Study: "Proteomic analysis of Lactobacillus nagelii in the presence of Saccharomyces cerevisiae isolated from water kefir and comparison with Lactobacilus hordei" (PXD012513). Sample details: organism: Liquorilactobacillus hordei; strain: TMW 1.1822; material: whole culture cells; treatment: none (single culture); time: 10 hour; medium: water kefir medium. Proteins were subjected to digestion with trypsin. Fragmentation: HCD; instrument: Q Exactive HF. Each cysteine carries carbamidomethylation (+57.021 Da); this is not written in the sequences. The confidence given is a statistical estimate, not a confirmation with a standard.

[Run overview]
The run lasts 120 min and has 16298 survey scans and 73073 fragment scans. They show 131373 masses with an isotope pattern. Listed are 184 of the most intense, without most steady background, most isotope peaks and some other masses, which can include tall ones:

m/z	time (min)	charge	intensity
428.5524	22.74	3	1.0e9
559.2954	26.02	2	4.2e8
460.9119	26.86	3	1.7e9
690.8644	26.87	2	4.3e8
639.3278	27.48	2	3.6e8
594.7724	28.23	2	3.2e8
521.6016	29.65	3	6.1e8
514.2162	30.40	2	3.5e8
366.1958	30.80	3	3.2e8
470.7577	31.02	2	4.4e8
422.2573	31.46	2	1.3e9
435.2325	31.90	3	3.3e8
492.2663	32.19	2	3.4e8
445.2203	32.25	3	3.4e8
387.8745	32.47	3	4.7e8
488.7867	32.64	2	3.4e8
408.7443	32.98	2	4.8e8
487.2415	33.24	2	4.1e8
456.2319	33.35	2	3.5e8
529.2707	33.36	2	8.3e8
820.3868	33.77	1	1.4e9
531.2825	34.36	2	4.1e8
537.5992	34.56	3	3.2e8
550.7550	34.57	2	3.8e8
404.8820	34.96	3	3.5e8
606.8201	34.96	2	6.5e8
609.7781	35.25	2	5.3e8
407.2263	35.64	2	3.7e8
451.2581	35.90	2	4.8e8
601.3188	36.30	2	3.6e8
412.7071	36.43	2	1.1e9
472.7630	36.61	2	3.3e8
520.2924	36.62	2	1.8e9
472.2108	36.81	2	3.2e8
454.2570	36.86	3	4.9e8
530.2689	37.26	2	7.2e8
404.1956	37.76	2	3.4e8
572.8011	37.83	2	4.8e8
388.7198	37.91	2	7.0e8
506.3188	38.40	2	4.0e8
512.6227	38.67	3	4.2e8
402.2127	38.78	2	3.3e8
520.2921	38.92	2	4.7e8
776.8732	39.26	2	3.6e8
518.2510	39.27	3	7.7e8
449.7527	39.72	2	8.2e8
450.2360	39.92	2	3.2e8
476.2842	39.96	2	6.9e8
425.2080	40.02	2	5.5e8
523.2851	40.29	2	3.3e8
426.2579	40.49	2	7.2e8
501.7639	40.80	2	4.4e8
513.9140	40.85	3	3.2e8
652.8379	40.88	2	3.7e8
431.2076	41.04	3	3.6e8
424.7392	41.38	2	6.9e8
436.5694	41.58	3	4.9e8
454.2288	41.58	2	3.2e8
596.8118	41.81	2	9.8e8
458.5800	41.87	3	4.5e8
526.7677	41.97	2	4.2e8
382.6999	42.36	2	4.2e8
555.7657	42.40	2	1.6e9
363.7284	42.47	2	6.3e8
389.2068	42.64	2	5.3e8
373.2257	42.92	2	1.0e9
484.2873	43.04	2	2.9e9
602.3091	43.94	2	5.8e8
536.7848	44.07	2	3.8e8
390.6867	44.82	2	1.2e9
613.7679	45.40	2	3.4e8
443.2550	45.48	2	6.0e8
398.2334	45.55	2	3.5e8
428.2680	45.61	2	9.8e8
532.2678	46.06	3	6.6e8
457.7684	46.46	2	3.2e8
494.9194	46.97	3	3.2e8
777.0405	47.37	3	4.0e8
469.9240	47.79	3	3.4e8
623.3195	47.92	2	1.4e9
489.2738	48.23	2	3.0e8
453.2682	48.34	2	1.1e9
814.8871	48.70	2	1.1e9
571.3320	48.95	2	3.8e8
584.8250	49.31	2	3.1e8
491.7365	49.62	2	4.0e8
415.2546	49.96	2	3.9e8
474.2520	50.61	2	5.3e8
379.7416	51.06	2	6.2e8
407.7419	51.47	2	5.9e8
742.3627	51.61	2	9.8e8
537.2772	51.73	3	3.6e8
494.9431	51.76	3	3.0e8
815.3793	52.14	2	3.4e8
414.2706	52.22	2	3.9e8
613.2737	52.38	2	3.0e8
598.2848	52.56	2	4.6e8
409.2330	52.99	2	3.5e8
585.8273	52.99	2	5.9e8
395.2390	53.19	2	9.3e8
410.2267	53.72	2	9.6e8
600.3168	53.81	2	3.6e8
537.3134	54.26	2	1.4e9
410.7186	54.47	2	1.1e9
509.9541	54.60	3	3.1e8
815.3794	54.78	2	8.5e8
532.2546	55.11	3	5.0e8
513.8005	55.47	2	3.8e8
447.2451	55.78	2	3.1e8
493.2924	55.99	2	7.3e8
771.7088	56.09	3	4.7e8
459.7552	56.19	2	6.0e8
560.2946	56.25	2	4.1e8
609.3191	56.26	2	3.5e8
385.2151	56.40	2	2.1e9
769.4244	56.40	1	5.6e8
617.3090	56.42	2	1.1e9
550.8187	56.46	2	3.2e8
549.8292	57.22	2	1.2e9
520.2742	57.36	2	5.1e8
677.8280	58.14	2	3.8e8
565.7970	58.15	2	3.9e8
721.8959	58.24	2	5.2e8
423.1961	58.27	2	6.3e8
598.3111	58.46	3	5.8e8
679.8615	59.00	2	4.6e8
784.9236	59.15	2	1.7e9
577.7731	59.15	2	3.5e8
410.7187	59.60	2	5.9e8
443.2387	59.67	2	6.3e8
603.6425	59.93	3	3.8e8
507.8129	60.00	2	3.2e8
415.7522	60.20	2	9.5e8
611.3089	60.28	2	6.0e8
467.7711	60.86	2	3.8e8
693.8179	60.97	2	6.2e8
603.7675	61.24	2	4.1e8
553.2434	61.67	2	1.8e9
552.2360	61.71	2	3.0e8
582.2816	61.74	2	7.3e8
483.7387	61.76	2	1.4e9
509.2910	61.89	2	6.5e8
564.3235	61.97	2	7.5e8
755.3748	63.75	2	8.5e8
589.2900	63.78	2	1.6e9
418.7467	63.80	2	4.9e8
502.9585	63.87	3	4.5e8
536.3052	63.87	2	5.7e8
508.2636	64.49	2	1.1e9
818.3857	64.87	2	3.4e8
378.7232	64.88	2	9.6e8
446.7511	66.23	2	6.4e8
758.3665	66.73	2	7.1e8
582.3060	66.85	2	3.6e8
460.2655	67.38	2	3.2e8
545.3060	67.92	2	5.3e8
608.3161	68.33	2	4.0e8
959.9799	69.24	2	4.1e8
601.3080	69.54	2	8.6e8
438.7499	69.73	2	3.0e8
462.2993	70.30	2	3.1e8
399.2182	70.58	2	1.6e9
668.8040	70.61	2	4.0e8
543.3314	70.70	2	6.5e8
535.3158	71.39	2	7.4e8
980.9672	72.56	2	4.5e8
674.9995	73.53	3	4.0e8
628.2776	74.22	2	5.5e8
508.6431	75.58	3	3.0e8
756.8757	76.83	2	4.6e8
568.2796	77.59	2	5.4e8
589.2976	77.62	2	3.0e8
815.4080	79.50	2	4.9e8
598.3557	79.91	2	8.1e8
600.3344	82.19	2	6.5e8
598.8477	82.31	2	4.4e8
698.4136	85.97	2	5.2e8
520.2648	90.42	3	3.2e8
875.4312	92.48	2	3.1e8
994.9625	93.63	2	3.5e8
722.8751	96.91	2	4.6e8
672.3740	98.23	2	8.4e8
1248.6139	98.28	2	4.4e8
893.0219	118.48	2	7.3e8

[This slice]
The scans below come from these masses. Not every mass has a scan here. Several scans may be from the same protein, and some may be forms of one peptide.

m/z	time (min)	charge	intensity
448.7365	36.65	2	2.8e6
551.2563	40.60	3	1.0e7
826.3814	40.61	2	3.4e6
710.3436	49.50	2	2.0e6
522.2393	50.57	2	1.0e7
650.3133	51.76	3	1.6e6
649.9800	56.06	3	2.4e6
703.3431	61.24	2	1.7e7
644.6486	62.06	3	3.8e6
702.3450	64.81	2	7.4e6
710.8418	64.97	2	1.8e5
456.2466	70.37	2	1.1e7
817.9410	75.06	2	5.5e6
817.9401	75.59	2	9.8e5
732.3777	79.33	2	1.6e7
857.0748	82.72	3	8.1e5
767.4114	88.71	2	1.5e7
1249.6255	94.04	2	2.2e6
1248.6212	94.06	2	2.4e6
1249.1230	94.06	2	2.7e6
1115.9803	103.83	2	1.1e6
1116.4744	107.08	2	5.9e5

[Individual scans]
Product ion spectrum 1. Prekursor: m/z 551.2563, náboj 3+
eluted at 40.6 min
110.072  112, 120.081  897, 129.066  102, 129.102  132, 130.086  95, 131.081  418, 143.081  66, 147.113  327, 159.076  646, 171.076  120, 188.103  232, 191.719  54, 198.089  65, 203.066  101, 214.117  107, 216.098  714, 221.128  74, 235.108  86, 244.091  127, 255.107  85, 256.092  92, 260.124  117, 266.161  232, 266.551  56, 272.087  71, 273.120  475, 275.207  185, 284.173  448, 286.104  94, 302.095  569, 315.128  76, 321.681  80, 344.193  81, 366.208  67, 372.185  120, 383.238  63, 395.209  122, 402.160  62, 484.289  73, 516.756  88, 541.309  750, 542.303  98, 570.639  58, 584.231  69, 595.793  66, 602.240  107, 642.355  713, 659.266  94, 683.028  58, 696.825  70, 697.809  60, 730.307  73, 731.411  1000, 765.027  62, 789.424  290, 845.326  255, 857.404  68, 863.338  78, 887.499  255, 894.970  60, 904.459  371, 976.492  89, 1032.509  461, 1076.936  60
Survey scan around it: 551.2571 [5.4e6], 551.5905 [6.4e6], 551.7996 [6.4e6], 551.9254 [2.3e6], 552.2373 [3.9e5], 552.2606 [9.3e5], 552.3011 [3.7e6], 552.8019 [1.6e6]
Peak annotations: 147.113 -> y1 +K, 284.173 -> y2 +H, 383.238 -> y3 +V, 484.289 -> y4 +T, 541.309 -> y5 +G, 642.355 -> y6 +T, 321.681 -> y6++, 789.424 -> y7 +F, 904.459 -> y8 +D, 1032.509 -> y10 +GA, 516.756 -> y10++, 595.793 -> y12++ +SA, 696.825 -> y14++ +SD, 159.076 -> b2 +TG, 260.124 -> b3 +T, 863.338 -> b10, 129.102 -> y1-H2O, 130.086 -> y1-NH3, 266.161 -> y2-H2O, 366.208 -> y3-NH3, 602.240 -> b7-H2O, 659.266 -> b8-H2O, 730.307 -> b9-H2O, 845.326 -> b10-H2O, 131.081 -> a2, 129.066 -> internal AG, 203.066 -> internal SD, 244.091 -> internal GAD, 315.128 -> internal AGAD, 110.072 -> imm H, 120.081 -> imm F
Candidates, best first: {"TGTSDSAGADFTGTVHK": "99%"}
Source protein: serine-type D-Ala-D-Ala carboxypeptidase (BSQ49_10235, A0A3Q8CZ66, Liquorilactobacillus hordei)
Probably mixed in: NTGVPMIDKK (2+), giving 216.098 -> b2, 273.120 -> b3, 275.207 -> y2, 372.185 -> b4, 731.411 -> y6, 887.499 -> y8

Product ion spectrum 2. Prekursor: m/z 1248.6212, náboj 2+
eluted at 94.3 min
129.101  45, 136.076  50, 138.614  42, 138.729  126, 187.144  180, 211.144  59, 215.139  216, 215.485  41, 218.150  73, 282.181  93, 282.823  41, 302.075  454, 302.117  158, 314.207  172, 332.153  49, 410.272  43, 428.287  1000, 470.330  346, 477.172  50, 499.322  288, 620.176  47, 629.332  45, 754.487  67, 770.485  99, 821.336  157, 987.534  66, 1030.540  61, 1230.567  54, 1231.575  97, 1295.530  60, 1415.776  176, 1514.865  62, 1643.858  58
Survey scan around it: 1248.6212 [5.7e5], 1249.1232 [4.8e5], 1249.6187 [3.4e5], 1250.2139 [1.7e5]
Peak annotations: 470.330 -> y4, 770.485 -> y7 +SNV, 1415.776 -> y13, 1514.865 -> y14 +V, 1643.858 -> y15 +E, 129.101 -> y1-H2O, 136.076 -> imm Y
Candidates, best first: {"VSVDSDSYEVSQDTTLSNVPLLK": "60%"}
Source protein: serine-type D-Ala-D-Ala carboxypeptidase (BSQ49_10235, A0A3Q8CZ66, Liquorilactobacillus hordei), if the peptide is right

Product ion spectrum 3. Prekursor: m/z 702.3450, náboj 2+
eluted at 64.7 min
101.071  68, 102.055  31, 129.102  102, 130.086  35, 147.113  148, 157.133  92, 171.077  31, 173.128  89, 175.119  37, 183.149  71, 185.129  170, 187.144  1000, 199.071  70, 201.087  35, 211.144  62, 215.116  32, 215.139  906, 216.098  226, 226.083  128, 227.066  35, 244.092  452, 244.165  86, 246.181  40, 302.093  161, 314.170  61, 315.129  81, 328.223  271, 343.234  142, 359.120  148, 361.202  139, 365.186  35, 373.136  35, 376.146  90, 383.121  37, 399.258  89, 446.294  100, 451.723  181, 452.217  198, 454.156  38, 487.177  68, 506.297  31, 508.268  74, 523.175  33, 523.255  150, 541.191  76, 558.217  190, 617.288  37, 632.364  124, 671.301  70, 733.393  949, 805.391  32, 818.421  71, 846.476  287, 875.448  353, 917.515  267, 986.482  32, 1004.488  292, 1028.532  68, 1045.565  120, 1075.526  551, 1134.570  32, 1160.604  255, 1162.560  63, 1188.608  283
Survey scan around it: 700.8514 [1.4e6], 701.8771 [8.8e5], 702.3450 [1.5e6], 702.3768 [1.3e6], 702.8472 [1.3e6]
Peak annotations: 147.113 -> y1 +K, 365.186 -> y3 +MS, 452.217 -> y4 +S, 523.255 -> y5 +A, 733.393 -> y7 +PI, 846.476 -> y8 +L, 917.515 -> y9 +A, 1045.565 -> y10 +Q, 1160.604 -> y11 +D, 244.092 -> b2 +NE, 359.120 -> b3 +D, 487.177 -> b4 +Q, 558.217 -> b5 +A, 671.301 -> b6 +L, 129.102 -> y1-H2O, 130.086 -> y1-NH3, 226.083 -> b2-H2O, 227.066 -> b2-NH3, 541.191 -> b5-NH3, 216.098 -> a2, 315.129 -> internal DQA, 373.136 -> internal EDQ, 101.071 -> imm Q, 102.055 -> imm E
Candidates, best first: {"NEDQALPIASMSK": "99%"}
Source protein: serine-type D-Ala-D-Ala carboxypeptidase (BSQ49_10235, A0A3Q8CZ66, Liquorilactobacillus hordei)
Probably mixed in: TIIAEGDAGESIVK (2+), giving 215.139 -> b2, 246.181 -> y2, 328.223 -> b3, 399.258 -> b4, 446.294 -> y4, 632.364 -> y6, 818.421 -> y8, 875.448 -> y9, 1004.488 -> y10, 1075.526 -> y11, 1188.608 -> y12

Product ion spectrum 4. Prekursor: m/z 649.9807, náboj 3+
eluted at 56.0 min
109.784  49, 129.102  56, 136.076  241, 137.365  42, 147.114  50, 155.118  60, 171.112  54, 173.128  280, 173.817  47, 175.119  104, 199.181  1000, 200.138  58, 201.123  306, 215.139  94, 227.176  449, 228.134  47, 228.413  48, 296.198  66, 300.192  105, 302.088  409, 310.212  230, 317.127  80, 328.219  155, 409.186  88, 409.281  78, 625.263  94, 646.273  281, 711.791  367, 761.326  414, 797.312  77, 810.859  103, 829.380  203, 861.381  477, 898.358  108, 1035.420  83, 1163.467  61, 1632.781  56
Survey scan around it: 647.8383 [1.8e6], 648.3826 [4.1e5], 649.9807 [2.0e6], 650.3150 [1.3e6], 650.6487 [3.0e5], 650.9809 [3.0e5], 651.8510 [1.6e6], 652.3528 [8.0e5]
Peak annotations: 175.119 -> y1 +R, 409.186 -> y3 +M(ox)S, 625.263 -> y5 +TD, 797.312 -> y7 +GD, 898.358 -> y8 +T, 1035.420 -> y9 +H, 1163.467 -> y10 +Q, 646.273 -> y12++ +GA, 711.791 -> y13++ +M, 761.326 -> y14++ +V, 810.859 -> y15++ +V, 861.381 -> y16++ +T, 227.176 -> b2 +II, 328.219 -> b3 +T, 829.380 -> y16-CH4SO++, 310.212 -> b3-H2O, 409.281 -> b4-H2O, 199.181 -> a2, 173.128 -> internal TV-CO, 201.123 -> internal TV, 215.139 -> internal IT, 300.192 -> internal TVV
Candidates, best first: {"IITVVMGAQHTGDTDM(ox)SR": "99%"}
Source protein: serine-type D-Ala-D-Ala carboxypeptidase (BSQ49_10235, A0A3Q8CZ66, Liquorilactobacillus hordei)

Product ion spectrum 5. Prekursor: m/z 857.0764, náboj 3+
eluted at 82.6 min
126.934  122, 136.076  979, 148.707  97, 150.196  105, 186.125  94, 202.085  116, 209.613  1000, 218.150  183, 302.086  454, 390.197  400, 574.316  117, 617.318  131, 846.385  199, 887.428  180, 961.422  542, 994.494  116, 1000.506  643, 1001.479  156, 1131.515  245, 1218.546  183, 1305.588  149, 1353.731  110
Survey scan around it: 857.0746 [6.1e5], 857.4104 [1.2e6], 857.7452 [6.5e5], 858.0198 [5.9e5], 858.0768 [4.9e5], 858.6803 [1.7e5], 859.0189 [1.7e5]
Peak annotations: 218.150 -> y2 +AK, 390.197 -> y4 +GD, 617.318 -> y6 +QV, 846.385 -> y8 +ND, 961.422 -> y9 +D, 1131.515 -> y11 +GL, 1218.546 -> y12 +S, 1305.588 -> y13 +S, 887.428 -> b8, 1000.506 -> b9 +L, 136.076 -> imm Y
Candidates, best first: {"SWGIKDAELYTSSGLDNDQVGDAK": "90%"}
Source protein: serine-type D-Ala-D-Ala carboxypeptidase (BSQ49_10235, A0A3Q8CZ66, Liquorilactobacillus hordei)

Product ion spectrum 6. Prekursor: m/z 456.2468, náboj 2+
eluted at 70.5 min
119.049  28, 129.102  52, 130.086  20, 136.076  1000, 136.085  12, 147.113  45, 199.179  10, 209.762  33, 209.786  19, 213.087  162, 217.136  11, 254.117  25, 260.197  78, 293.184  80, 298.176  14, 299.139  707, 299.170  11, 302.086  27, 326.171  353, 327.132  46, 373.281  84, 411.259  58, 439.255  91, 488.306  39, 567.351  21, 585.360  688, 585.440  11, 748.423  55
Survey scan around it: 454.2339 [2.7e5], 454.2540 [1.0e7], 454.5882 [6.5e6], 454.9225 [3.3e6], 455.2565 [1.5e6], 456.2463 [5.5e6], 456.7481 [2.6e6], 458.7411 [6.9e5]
Peak annotations: 147.113 -> y1 +K, 260.197 -> y2 +L, 373.281 -> y3 +I, 488.306 -> y4 +D, 585.360 -> y5 +P, 293.184 -> y5++, 748.423 -> y6 +Y, 327.132 -> b2 +YY, 129.102 -> y1-H2O, 130.086 -> y1-NH3, 567.351 -> y5-H2O, 299.139 -> a2, 213.087 -> internal PD, 326.171 -> internal PDI, 439.255 -> internal PDIL, 136.076 -> imm Y
Candidates, best first: {"YYPDILK": "99%"}
Source protein: serine-type D-Ala-D-Ala carboxypeptidase (BSQ49_10235, A0A3Q8CZ66, Liquorilactobacillus hordei)

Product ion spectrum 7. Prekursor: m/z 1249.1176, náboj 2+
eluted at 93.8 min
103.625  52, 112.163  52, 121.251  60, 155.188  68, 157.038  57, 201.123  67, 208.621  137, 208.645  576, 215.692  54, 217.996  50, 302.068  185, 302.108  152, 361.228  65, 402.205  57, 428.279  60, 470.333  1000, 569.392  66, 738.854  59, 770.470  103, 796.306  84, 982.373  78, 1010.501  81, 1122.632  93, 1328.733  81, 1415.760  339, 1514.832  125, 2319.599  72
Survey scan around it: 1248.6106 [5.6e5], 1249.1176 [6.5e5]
Peak annotations: 470.333 -> y4, 569.392 -> y5 +V, 770.470 -> y7 +SN, 1328.733 -> y12, 1415.760 -> y13 +S, 1514.832 -> y14 +V, 201.123 -> internal LS
Candidates, best first: {"VSVDSDSYEVSQDTTLSNVPLLK with an M+1 precursor": "90%"}
Source protein: serine-type D-Ala-D-Ala carboxypeptidase (BSQ49_10235, A0A3Q8CZ66, Liquorilactobacillus hordei)

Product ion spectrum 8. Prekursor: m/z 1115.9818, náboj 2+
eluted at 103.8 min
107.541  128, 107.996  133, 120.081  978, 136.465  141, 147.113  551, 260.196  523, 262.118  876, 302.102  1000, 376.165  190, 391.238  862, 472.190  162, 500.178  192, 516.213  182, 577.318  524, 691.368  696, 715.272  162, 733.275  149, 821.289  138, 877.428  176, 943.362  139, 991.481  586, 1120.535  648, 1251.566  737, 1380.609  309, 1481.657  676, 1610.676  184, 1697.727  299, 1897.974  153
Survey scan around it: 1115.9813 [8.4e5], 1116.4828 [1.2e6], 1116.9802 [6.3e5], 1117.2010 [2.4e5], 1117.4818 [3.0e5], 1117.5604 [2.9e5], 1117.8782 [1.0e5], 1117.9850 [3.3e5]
Peak annotations: 147.113 -> y1 +K, 260.196 -> y2 +L, 391.238 -> y3 +M, 577.318 -> y4 +W, 691.368 -> y5 +N, 877.428 -> y6 +W, 991.481 -> y7 +N, 1120.535 -> y8 +E, 1251.566 -> y9 +M, 1380.609 -> y10 +E, 1481.657 -> y11 +T, 1697.727 -> y13 +SE, 262.118 -> b2 +FN, 376.165 -> b3 +N, 516.213 -> b5-H2O, 733.275 -> b7-NH3, 120.081 -> imm F
Candidates, best first: {"FNNGTSETEMENWNWMLK": "99%"}
Source protein: serine-type D-Ala-D-Ala carboxypeptidase (BSQ49_10235, A0A3Q8CZ66, Liquorilactobacillus hordei)

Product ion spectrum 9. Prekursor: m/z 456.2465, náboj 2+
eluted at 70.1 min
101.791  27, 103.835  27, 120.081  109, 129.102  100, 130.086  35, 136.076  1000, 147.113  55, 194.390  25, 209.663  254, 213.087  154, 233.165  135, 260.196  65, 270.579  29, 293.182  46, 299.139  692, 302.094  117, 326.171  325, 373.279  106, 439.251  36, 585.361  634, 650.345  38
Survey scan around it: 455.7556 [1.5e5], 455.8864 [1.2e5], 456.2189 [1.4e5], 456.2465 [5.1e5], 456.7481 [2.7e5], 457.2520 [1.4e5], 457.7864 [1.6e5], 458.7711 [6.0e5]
Same precursor as scan 6 and at about the same time. Shared peaks include scan 6's y1, y2, y3, y5 and y5++.
Peak annotations: 147.113 -> y1 +K, 260.196 -> y2 +L, 373.279 -> y3 +I, 585.361 -> y5 +PD, 293.182 -> y5++, 129.102 -> y1-H2O, 130.086 -> y1-NH3, 299.139 -> a2, 213.087 -> internal PD, 326.171 -> internal PDI, 439.251 -> internal PDIL, 136.076 -> imm Y
Candidates, best first: {"YYPDILK": "95%"}
Source protein: serine-type D-Ala-D-Ala carboxypeptidase (BSQ49_10235, A0A3Q8CZ66, Liquorilactobacillus hordei)

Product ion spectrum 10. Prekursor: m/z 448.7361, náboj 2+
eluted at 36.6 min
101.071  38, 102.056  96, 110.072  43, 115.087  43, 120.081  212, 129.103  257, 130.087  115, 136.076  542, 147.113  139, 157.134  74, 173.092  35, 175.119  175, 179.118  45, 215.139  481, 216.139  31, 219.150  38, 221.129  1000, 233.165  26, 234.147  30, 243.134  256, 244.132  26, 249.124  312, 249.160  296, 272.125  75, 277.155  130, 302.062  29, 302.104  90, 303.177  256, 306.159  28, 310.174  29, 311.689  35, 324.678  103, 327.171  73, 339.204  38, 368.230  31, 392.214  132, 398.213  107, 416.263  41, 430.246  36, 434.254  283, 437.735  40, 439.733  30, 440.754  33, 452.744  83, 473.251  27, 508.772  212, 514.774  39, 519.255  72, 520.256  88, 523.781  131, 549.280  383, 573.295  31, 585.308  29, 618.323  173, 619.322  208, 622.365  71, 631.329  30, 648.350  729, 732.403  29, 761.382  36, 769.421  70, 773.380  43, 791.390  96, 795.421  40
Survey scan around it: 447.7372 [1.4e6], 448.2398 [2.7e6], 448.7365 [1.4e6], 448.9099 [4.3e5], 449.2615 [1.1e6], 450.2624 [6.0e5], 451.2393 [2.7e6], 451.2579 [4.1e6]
Peak annotations: 175.119 -> y1 +R, 306.159 -> y2 +M, 434.254 -> y3 +K, 549.280 -> y4 +D, 648.350 -> y5 +V, 324.678 -> y5++, 795.421 -> y6 +F, 398.213 -> y6++, 249.124 -> b2 +TF, 631.329 -> y5-NH3, 221.129 -> a2, 439.733 -> precursor-H2O++, 120.081 -> imm F
Candidates, best first: {"TFVDKMR": "99%"}
Source protein: serine-type D-Ala-D-Ala carboxypeptidase (BSQ49_10235, A0A3Q8CZ66, Liquorilactobacillus hordei)

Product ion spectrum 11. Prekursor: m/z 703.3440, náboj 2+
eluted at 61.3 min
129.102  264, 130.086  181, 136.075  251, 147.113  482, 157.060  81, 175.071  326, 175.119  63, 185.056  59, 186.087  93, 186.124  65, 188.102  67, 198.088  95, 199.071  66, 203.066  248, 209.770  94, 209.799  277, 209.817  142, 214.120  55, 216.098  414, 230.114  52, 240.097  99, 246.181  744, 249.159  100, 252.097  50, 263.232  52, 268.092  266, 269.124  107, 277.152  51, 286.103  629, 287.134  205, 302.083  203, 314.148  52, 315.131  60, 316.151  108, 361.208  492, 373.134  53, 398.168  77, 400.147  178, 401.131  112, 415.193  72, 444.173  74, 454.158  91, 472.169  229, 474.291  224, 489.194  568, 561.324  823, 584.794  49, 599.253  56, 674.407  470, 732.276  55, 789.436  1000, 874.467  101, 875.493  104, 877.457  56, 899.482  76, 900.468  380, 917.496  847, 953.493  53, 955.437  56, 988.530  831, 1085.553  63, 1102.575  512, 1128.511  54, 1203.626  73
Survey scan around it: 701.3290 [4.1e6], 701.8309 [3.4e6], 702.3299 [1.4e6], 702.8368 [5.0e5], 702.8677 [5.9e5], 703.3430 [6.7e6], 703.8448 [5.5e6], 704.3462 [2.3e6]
Peak annotations: 147.113 -> y1 +K, 246.181 -> y2 +V, 361.208 -> y3 +D, 474.291 -> y4 +L, 561.324 -> y5 +S, 674.407 -> y6 +L, 789.436 -> y7 +D, 917.496 -> y8 +Q, 988.530 -> y9 +A, 1102.575 -> y10 +N, 1203.626 -> y11 +T, 203.066 -> b2 +DS, 489.194 -> b5 +TNA, 732.276 -> b7 +QD, 129.102 -> y1-H2O, 130.086 -> y1-NH3, 899.482 -> y8-H2O, 900.468 -> y8-NH3, 1085.553 -> y10-NH3, 185.056 -> b2-H2O, 286.103 -> b3-H2O, 400.147 -> b4-H2O, 401.131 -> b4-NH3, 472.169 -> b5-NH3, 175.071 -> a2, 186.087 -> internal NA, 188.102 -> internal TN-CO, 198.088 -> internal TN-H2O, 216.098 -> internal TN, 269.124 -> internal TNA-H2O, 287.134 -> internal TNA, 314.148 -> internal NAQ, 315.131 -> internal AQD, 316.151 -> internal DLS, 415.193 -> internal TNAQ
Candidates, best first: {"DSTNAQDLSLDVK": "99%"}
Source protein: serine-type D-Ala-D-Ala carboxypeptidase (BSQ49_10235, A0A3Q8CZ66, Liquorilactobacillus hordei)

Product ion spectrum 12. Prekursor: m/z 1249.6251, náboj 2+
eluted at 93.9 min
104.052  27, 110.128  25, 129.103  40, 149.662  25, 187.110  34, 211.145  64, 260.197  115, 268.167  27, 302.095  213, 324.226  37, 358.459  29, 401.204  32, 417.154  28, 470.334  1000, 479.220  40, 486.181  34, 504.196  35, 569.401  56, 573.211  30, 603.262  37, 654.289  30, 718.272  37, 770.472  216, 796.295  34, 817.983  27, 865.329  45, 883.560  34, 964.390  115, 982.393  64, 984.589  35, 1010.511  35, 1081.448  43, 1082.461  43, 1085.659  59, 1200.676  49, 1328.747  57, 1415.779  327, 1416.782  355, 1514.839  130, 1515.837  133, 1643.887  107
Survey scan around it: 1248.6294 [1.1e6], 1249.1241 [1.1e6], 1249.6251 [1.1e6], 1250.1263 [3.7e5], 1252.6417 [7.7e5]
Peak annotations: 260.197 -> y2 +LK, 470.334 -> y4 +PL, 569.401 -> y5 +V, 770.472 -> y7 +SN, 883.560 -> y8 +L, 1085.659 -> y10 +TT, 1200.676 -> y11 +D, 1328.747 -> y12 +Q, 1415.779 -> y13 +S, 1514.839 -> y14 +V, 1643.887 -> y15 +E, 187.110 -> b2 +VS, 401.204 -> b4 +VD, 603.262 -> b6 +SD, 982.393 -> b9 +SYE, 129.103 -> y1-H2O, 268.167 -> b3-H2O, 964.390 -> b9-H2O, 211.145 -> internal PL, 324.226 -> internal PLL, 1416.782 -> y13 iso1, 1515.837 -> y14 iso1
Candidates, best first: {"VSVDSDSYEVSQDTTLSNVPLLK with an M+2 precursor": "99%"}
Source protein: serine-type D-Ala-D-Ala carboxypeptidase (BSQ49_10235, A0A3Q8CZ66, Liquorilactobacillus hordei)

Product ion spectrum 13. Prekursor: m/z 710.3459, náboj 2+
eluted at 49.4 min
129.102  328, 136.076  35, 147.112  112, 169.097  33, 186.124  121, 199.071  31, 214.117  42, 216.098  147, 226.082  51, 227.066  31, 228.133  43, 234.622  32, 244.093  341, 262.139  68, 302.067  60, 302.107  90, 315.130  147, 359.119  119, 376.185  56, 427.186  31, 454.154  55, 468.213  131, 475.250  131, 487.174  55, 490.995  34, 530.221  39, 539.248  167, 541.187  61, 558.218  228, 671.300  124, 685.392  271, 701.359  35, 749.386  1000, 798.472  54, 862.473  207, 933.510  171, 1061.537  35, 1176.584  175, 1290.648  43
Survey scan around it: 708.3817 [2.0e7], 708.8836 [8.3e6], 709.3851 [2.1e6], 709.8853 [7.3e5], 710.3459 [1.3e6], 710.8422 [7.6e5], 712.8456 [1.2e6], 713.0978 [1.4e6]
Compared with scan 3, this peptide measures about 16.00 Da heavier. Shared peaks include that scan's b2, b3, b4, b5, b6 and y1. Moved by the same mass: that scan's y4 to 468.213, y5 to 539.248, y7 to 749.386, y8 to 862.473, y9 to 933.510.
Peak annotations: 147.112 -> y1 +K, 468.213 -> y4 +SM(ox)S, 539.248 -> y5 +A, 749.386 -> y7 +PI, 862.473 -> y8 +L, 933.510 -> y9 +A, 1176.584 -> y11 +DQ, 244.093 -> b2 +NE, 359.119 -> b3 +D, 487.174 -> b4 +Q, 558.218 -> b5 +A, 671.300 -> b6 +L, 129.102 -> y1-H2O, 475.250 -> y5-CH4SO, 685.392 -> y7-CH4SO, 798.472 -> y8-CH4SO, 226.082 -> b2-H2O, 227.066 -> b2-NH3, 541.187 -> b5-NH3, 216.098 -> a2, 530.221 -> a5, 315.130 -> internal DQA
Candidates, best first: {"NEDQALPIASM(ox)SK": "99%"}
Source protein: serine-type D-Ala-D-Ala carboxypeptidase (BSQ49_10235, A0A3Q8CZ66, Liquorilactobacillus hordei)

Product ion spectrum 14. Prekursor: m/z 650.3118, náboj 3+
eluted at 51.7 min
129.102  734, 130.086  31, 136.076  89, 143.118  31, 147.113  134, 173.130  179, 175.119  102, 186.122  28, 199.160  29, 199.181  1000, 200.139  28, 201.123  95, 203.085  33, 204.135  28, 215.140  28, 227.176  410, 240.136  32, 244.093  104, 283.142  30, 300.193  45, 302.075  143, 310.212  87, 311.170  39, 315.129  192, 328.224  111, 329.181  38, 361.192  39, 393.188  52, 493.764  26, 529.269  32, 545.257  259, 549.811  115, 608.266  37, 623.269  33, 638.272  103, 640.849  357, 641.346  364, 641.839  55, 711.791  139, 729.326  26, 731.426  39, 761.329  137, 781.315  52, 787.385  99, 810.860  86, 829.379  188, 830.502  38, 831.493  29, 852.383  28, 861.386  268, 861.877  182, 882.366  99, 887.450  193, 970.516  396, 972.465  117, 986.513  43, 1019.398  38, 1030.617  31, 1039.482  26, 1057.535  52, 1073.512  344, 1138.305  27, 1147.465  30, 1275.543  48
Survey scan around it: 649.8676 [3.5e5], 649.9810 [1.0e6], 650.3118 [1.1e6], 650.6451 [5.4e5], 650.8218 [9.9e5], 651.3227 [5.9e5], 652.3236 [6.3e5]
Peak annotations: 175.119 -> y1 +R, 393.188 -> y3 +MS, 781.315 -> y7, 882.366 -> y8 +T, 1275.543 -> y12, 638.272 -> y12++, 711.791 -> y13++ +M(ox), 761.329 -> y14++ +V, 810.860 -> y15++ +V, 861.386 -> y16++ +T, 227.176 -> b2 +II, 328.224 -> b3 +T, 729.326 -> y14-CH4SO++, 829.379 -> y16-CH4SO++, 852.383 -> y16-H2O++, 310.212 -> b3-H2O, 199.181 -> a2, 300.193 -> internal TVV
Candidates, best first: {"IITVVM(ox)GAQHTGDTDMSR with an M+1 precursor": "99%"}
Source protein: serine-type D-Ala-D-Ala carboxypeptidase (BSQ49_10235, A0A3Q8CZ66, Liquorilactobacillus hordei)

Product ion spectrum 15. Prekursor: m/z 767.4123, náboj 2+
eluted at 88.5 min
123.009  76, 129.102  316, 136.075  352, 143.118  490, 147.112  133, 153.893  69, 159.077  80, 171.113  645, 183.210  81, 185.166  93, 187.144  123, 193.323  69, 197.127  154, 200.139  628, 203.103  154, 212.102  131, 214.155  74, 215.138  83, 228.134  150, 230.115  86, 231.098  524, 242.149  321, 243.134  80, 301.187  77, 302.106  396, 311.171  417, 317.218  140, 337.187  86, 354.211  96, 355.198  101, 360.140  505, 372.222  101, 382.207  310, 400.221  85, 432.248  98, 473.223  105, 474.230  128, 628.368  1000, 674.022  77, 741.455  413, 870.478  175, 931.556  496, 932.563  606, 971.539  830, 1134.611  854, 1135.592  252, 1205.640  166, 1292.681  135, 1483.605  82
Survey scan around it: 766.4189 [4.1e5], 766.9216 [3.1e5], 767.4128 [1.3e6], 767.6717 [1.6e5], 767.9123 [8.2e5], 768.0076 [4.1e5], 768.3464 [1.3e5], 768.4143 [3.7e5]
Peak annotations: 147.112 -> y1 +K, 317.218 -> y3 +GL, 432.248 -> y4 +D, 628.368 -> y6 +PV, 741.455 -> y7 +L, 870.478 -> y8 +E, 971.539 -> y9 +T, 1134.611 -> y10 +Y, 1205.640 -> y11 +A, 1292.681 -> y12 +S, 171.113 -> b2 +GL, 242.149 -> b3 +A, 400.221 -> b5 +SA, 129.102 -> y1-H2O, 311.171 -> b4-H2O, 382.207 -> b5-H2O, 143.118 -> a2, 214.155 -> a3, 372.222 -> a5, 159.077 -> internal AS, 197.127 -> internal PV, 203.103 -> internal TE-CO, 212.102 -> internal ASA-H2O, 215.138 -> internal EL-CO, 230.115 -> internal ASA, 231.098 -> internal TE, 243.134 -> internal EL, 136.075 -> imm Y
Candidates, best first: {"GLASAYTELPVDGLK": "99%"}
Source protein: serine-type D-Ala-D-Ala carboxypeptidase (BSQ49_10235, A0A3Q8CZ66, Liquorilactobacillus hordei)

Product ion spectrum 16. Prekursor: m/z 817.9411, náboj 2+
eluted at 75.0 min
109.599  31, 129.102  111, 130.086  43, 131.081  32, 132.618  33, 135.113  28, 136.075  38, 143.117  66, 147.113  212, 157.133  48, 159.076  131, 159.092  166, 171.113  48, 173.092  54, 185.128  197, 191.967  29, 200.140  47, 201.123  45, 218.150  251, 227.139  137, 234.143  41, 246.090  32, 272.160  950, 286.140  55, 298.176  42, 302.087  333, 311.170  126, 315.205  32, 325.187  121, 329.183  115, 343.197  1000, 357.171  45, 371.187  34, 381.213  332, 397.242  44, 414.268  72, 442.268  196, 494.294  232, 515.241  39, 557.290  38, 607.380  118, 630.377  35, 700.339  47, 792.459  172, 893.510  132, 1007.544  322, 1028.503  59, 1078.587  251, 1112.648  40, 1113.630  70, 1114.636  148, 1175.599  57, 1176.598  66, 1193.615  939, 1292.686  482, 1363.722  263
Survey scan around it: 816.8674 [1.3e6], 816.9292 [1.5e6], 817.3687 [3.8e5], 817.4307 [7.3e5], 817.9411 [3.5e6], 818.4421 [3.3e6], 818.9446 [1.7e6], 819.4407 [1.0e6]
Peak annotations: 147.113 -> y1 +K, 218.150 -> y2 +A, 381.213 -> y3 +Y, 494.294 -> y4 +L, 607.380 -> y5 +I, 792.459 -> y7 +GQ, 893.510 -> y8 +T, 1007.544 -> y9 +N, 1078.587 -> y10 +A, 1193.615 -> y11 +D, 1292.686 -> y12 +V, 1363.722 -> y13 +A, 159.076 -> b2 +SA, 272.160 -> b3 +I, 343.197 -> b4 +A, 442.268 -> b5 +V, 557.290 -> b6 +D, 1028.503 -> b11, 129.102 -> y1-H2O, 130.086 -> y1-NH3, 200.140 -> y2-H2O, 201.123 -> y2-NH3, 1175.599 -> y11-H2O, 1176.598 -> y11-NH3, 325.187 -> b4-H2O, 131.081 -> a2, 315.205 -> a4, 414.268 -> a5, 143.117 -> internal AV-CO, 157.133 -> internal AI-CO, 171.113 -> internal AV, 185.128 -> internal AI, 286.140 -> internal AVD, 136.075 -> imm Y
Candidates, best first: {"SAIAVDANTGQILYAK": "99%"}
Source protein: serine-type D-Ala-D-Ala carboxypeptidase (BSQ49_10235, A0A3Q8CZ66, Liquorilactobacillus hordei)

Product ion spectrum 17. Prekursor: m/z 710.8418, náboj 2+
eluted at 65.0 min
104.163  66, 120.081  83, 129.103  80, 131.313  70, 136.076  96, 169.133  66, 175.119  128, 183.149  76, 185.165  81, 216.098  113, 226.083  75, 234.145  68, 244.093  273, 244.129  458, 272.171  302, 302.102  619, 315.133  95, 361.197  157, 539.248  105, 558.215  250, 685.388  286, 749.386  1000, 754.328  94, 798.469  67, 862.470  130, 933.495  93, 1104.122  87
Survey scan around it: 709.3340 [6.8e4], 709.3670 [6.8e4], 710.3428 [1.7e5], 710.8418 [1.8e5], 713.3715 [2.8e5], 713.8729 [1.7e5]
Peak annotations: 234.145 -> y2 +SK, 539.248 -> y5 +ASM(ox), 749.386 -> y7 +PI, 862.470 -> y8 +L, 933.495 -> y9 +A, 244.093 -> b2 +NE, 558.215 -> b5 +DQA, 129.103 -> y1-H2O, 685.388 -> y7-CH4SO, 798.469 -> y8-CH4SO, 226.083 -> b2-H2O, 216.098 -> a2, 315.133 -> internal DQA
Candidates, best first: {"NEDQALPIASM(ox)SK with an M+1 precursor": "99%"}
Source protein: serine-type D-Ala-D-Ala carboxypeptidase (BSQ49_10235, A0A3Q8CZ66, Liquorilactobacillus hordei)

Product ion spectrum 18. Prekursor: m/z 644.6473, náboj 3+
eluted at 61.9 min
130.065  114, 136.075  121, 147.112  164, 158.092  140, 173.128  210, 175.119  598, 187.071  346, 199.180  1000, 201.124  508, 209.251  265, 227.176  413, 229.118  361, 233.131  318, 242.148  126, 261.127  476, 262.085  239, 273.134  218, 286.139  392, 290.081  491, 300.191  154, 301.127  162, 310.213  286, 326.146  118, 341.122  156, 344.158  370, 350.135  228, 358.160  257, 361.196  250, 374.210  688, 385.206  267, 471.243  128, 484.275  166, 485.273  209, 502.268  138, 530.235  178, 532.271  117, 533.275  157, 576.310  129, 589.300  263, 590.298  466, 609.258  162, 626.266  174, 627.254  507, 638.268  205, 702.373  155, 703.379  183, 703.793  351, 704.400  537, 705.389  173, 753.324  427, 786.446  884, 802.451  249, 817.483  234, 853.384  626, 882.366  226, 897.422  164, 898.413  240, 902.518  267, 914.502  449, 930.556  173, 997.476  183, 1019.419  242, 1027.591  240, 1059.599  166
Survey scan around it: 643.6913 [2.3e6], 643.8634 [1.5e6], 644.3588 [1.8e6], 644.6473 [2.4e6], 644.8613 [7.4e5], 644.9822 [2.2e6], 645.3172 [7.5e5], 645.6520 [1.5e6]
Relative to scan 4, this peptide measures about 16.00 Da lighter. Recurring here: scan 4's b2 and y1. Moved by the same mass, divided by the ion's charge: that scan's y5 to 609.258, y8 to 882.366, y9 to 1019.419, y12++ to 638.268, y13++ to 703.793.
Peak annotations: 175.119 -> y1 +R, 609.258 -> y5, 882.366 -> y8 +TGD, 1019.419 -> y9 +H, 638.268 -> y12++ +GAQ, 703.793 -> y13++ +M, 753.324 -> y14++ +V, 853.384 -> y16++ +TV, 227.176 -> b2 +II, 576.310 -> b11++, 158.092 -> y1-NH3, 310.213 -> b3-H2O, 199.180 -> a2, 300.191 -> internal TVV
Candidates, best first: {"IITVVMGAQHTGDTDMSR": "99%"}
Source protein: serine-type D-Ala-D-Ala carboxypeptidase (BSQ49_10235, A0A3Q8CZ66, Liquorilactobacillus hordei)
Probably mixed in: VEELITQSIQK (2+), giving 147.112 -> y1, 229.118 -> b2, 358.160 -> b3, 471.243 -> b4, 930.556 -> y8, 1059.599 -> y9

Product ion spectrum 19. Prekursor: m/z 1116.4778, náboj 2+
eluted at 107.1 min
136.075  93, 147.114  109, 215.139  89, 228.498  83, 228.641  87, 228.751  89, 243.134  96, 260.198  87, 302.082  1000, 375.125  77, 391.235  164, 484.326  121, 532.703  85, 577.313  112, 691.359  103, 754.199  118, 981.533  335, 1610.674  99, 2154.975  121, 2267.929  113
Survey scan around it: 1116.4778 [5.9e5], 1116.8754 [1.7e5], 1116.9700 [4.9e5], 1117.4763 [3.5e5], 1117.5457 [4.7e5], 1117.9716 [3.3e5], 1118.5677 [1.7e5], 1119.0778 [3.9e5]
Peak annotations: 147.114 -> y1 +K, 260.198 -> y2 +L, 391.235 -> y3 +M, 577.313 -> y4 +W, 691.359 -> y5 +N, 1610.674 -> y12
Candidates, best first: {"FNNGTSETEMENWNWMLK with an M+1 precursor": "55%", "FNN(deam)GTSETEMENWNWMLK": "25%", "FN(deam)NGTSETEMENWNWMLK": "5%"}
Either deamidation, or the instrument picked a heavier isotope.
Source protein: serine-type D-Ala-D-Ala carboxypeptidase (BSQ49_10235, A0A3Q8CZ66, Liquorilactobacillus hordei)

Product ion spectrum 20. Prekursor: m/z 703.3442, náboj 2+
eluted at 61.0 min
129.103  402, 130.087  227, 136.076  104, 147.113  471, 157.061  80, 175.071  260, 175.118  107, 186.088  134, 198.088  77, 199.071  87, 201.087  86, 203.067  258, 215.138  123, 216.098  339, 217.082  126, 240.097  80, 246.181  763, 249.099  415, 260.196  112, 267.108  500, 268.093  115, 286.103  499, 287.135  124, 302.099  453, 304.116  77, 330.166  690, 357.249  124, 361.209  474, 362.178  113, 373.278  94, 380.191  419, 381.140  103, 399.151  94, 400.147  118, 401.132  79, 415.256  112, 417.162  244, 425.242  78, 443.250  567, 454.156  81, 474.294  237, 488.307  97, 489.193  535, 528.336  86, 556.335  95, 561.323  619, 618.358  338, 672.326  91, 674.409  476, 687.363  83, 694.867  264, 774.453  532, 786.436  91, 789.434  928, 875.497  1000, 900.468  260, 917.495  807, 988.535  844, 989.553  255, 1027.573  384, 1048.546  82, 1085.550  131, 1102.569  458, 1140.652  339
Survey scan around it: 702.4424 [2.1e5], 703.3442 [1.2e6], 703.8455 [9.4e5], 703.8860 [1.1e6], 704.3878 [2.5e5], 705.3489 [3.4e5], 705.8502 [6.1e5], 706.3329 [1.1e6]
The same precursor as scan 11 and at about the same time. Shared peaks include that scan's y3, y4, y5, y6, y7, y8, y9 and y10.
Peak annotations: 147.113 -> y1 +K, 246.181 -> y2 +V, 361.209 -> y3 +D, 474.294 -> y4 +L, 561.323 -> y5 +S, 674.409 -> y6 +L, 789.434 -> y7 +D, 917.495 -> y8 +Q, 988.535 -> y9 +A, 1102.569 -> y10 +N, 203.067 -> b2 +DS, 304.116 -> b3 +T, 489.193 -> b5 +NA, 129.103 -> y1-H2O, 130.087 -> y1-NH3, 900.468 -> y8-NH3, 1085.550 -> y10-NH3, 286.103 -> b3-H2O, 400.147 -> b4-H2O, 401.132 -> b4-NH3, 175.071 -> a2, 186.088 -> internal NA, 198.088 -> internal TN-H2O, 216.098 -> internal TN, 287.135 -> internal TNA
Candidates, best first: {"DSTNAQDLSLDVK": "99%"}
Source protein: serine-type D-Ala-D-Ala carboxypeptidase (BSQ49_10235, A0A3Q8CZ66, Liquorilactobacillus hordei)

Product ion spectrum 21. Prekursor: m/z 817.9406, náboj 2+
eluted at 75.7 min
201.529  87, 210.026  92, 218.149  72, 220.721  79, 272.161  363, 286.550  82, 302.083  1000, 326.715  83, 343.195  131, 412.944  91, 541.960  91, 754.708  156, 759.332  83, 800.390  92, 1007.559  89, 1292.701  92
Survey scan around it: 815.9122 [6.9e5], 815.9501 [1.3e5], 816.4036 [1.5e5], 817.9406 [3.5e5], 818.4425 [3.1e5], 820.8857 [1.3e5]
The same precursor as scan 16. Recurring here: that scan's b3, b4, y2, y9 and y12.
Peak annotations: 218.149 -> y2 +AK, 1007.559 -> y9, 1292.701 -> y12 +VDA, 272.161 -> b3 +SAI, 343.195 -> b4 +A
Candidates, best first: {"SAIAVDANTGQILYAK": "90%"}
Source protein: serine-type D-Ala-D-Ala carboxypeptidase (BSQ49_10235, A0A3Q8CZ66, Liquorilactobacillus hordei)

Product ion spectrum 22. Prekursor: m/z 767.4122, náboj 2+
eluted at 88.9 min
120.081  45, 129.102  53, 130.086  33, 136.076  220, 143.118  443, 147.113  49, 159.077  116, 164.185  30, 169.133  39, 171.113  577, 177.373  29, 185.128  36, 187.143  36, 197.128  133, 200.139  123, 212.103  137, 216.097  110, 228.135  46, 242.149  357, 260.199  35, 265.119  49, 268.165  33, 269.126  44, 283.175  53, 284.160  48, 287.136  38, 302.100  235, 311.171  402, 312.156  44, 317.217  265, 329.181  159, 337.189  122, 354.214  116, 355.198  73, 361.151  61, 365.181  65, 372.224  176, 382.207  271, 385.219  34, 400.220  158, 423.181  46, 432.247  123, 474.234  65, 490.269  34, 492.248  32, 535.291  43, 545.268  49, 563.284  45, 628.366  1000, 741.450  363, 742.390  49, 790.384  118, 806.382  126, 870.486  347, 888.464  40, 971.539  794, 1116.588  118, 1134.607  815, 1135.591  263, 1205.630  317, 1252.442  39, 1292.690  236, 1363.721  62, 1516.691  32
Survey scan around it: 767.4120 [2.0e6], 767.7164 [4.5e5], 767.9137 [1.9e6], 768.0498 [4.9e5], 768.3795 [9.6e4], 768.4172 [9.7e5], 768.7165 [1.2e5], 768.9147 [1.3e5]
The same precursor as scan 15 and at about the same time. Shared peaks include scan 15's y4, y6, y7, y8, y9, y10, y11 and y12.
Peak annotations: 147.113 -> y1 +K, 260.199 -> y2 +L, 317.217 -> y3 +G, 432.247 -> y4 +D, 628.366 -> y6 +PV, 741.450 -> y7 +L, 870.486 -> y8 +E, 971.539 -> y9 +T, 1134.607 -> y10 +Y, 1205.630 -> y11 +A, 1292.690 -> y12 +S, 1363.721 -> y13 +A, 171.113 -> b2 +GL, 242.149 -> b3 +A, 329.181 -> b4 +S, 400.220 -> b5 +A, 563.284 -> b6 +Y, 129.102 -> y1-H2O, 130.086 -> y1-NH3, 1116.588 -> y10-H2O, 311.171 -> b4-H2O, 382.207 -> b5-H2O, 545.268 -> b6-H2O, 143.118 -> a2, 372.224 -> a5, 535.291 -> a6, 159.077 -> internal AS, 169.133 -> internal PV-CO, 185.128 -> internal LA, 197.128 -> internal PV, 265.119 -> internal YT, 312.156 -> internal PVD, 136.076 -> imm Y
Candidates, best first: {"GLASAYTELPVDGLK": "99%"}
Source protein: serine-type D-Ala-D-Ala carboxypeptidase (BSQ49_10235, A0A3Q8CZ66, Liquorilactobacillus hordei)

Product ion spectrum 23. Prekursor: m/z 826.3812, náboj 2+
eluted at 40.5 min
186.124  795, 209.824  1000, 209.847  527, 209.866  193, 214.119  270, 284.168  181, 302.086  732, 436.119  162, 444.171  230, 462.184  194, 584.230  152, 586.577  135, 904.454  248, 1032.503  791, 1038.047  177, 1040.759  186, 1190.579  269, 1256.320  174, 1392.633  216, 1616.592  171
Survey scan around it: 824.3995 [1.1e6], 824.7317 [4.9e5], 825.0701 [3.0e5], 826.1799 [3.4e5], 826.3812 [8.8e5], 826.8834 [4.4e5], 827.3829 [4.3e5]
Same neutral mass as scan 1, at another charge and at about the same time. Shared peaks include scan 1's y2, y8 and y10.
Peak annotations: 284.168 -> y2 +HK, 904.454 -> y8, 1032.503 -> y10 +GA, 1190.579 -> y12 +SA, 1392.633 -> y14 +SD, 462.184 -> b5, 444.171 -> b5-H2O
Candidates, best first: {"TGTSDSAGADFTGTVHK": "90%"}
Source protein: serine-type D-Ala-D-Ala carboxypeptidase (BSQ49_10235, A0A3Q8CZ66, Liquorilactobacillus hordei)

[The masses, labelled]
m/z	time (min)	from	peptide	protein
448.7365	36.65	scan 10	TFVDKMR	serine-type D-Ala-D-Ala carboxypeptidase (A0A3Q8CZ66)
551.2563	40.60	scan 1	TGTSDSAGADFTGTVHK	serine-type D-Ala-D-Ala carboxypeptidase (A0A3Q8CZ66)
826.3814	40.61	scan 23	TGTSDSAGADFTGTVHK	serine-type D-Ala-D-Ala carboxypeptidase (A0A3Q8CZ66)
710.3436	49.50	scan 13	NEDQALPIASM(ox)SK	serine-type D-Ala-D-Ala carboxypeptidase (A0A3Q8CZ66)
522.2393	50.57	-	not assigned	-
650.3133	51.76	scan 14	IITVVM(ox)GAQHTGDTDMSR with an M+1 precursor	serine-type D-Ala-D-Ala carboxypeptidase (A0A3Q8CZ66)
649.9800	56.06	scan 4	IITVVMGAQHTGDTDM(ox)SR	serine-type D-Ala-D-Ala carboxypeptidase (A0A3Q8CZ66)
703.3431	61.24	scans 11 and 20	DSTNAQDLSLDVK	serine-type D-Ala-D-Ala carboxypeptidase (A0A3Q8CZ66)
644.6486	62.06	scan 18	IITVVMGAQHTGDTDMSR	serine-type D-Ala-D-Ala carboxypeptidase (A0A3Q8CZ66)
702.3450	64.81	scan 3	NEDQALPIASMSK	serine-type D-Ala-D-Ala carboxypeptidase (A0A3Q8CZ66)
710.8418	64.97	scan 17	NEDQALPIASM(ox)SK with an M+1 precursor	serine-type D-Ala-D-Ala carboxypeptidase (A0A3Q8CZ66)
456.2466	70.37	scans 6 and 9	YYPDILK	serine-type D-Ala-D-Ala carboxypeptidase (A0A3Q8CZ66)
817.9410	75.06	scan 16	SAIAVDANTGQILYAK	serine-type D-Ala-D-Ala carboxypeptidase (A0A3Q8CZ66)
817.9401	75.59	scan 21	SAIAVDANTGQILYAK	serine-type D-Ala-D-Ala carboxypeptidase (A0A3Q8CZ66)
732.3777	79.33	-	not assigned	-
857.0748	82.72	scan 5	SWGIKDAELYTSSGLDNDQVGDAK	serine-type D-Ala-D-Ala carboxypeptidase (A0A3Q8CZ66)
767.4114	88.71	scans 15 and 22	GLASAYTELPVDGLK	serine-type D-Ala-D-Ala carboxypeptidase (A0A3Q8CZ66)
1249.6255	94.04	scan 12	VSVDSDSYEVSQDTTLSNVPLLK with an M+2 precursor	serine-type D-Ala-D-Ala carboxypeptidase (A0A3Q8CZ66)
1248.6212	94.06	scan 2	VSVDSDSYEVSQDTTLSNVPLLK (uncertain)	serine-type D-Ala-D-Ala carboxypeptidase (A0A3Q8CZ66), if the peptide is right
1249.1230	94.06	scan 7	VSVDSDSYEVSQDTTLSNVPLLK with an M+1 precursor	serine-type D-Ala-D-Ala carboxypeptidase (A0A3Q8CZ66)
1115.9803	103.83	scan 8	FNNGTSETEMENWNWMLK	serine-type D-Ala-D-Ala carboxypeptidase (A0A3Q8CZ66)
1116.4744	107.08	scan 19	FNNGTSETEMENWNWMLK with an M+1 precursor (uncertain)	serine-type D-Ala-D-Ala carboxypeptidase (A0A3Q8CZ66)

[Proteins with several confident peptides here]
- Scans 1, 3, 4, 5, 6, 7, 8, 9, 10, 11, 12, 13, 14, 15, 16, 17, 18, 19, 20, 21, 22 and 23: 11 peptides of serine-type D-Ala-D-Ala carboxypeptidase (BSQ49_10235, A0A3Q8CZ66, Liquorilactobacillus hordei). These scans cover residues 35-76, 98-120, 155-161, 166-189, 216-222, 231-280 and 285-302 of its 443 residues. Scan 2 may belong here too.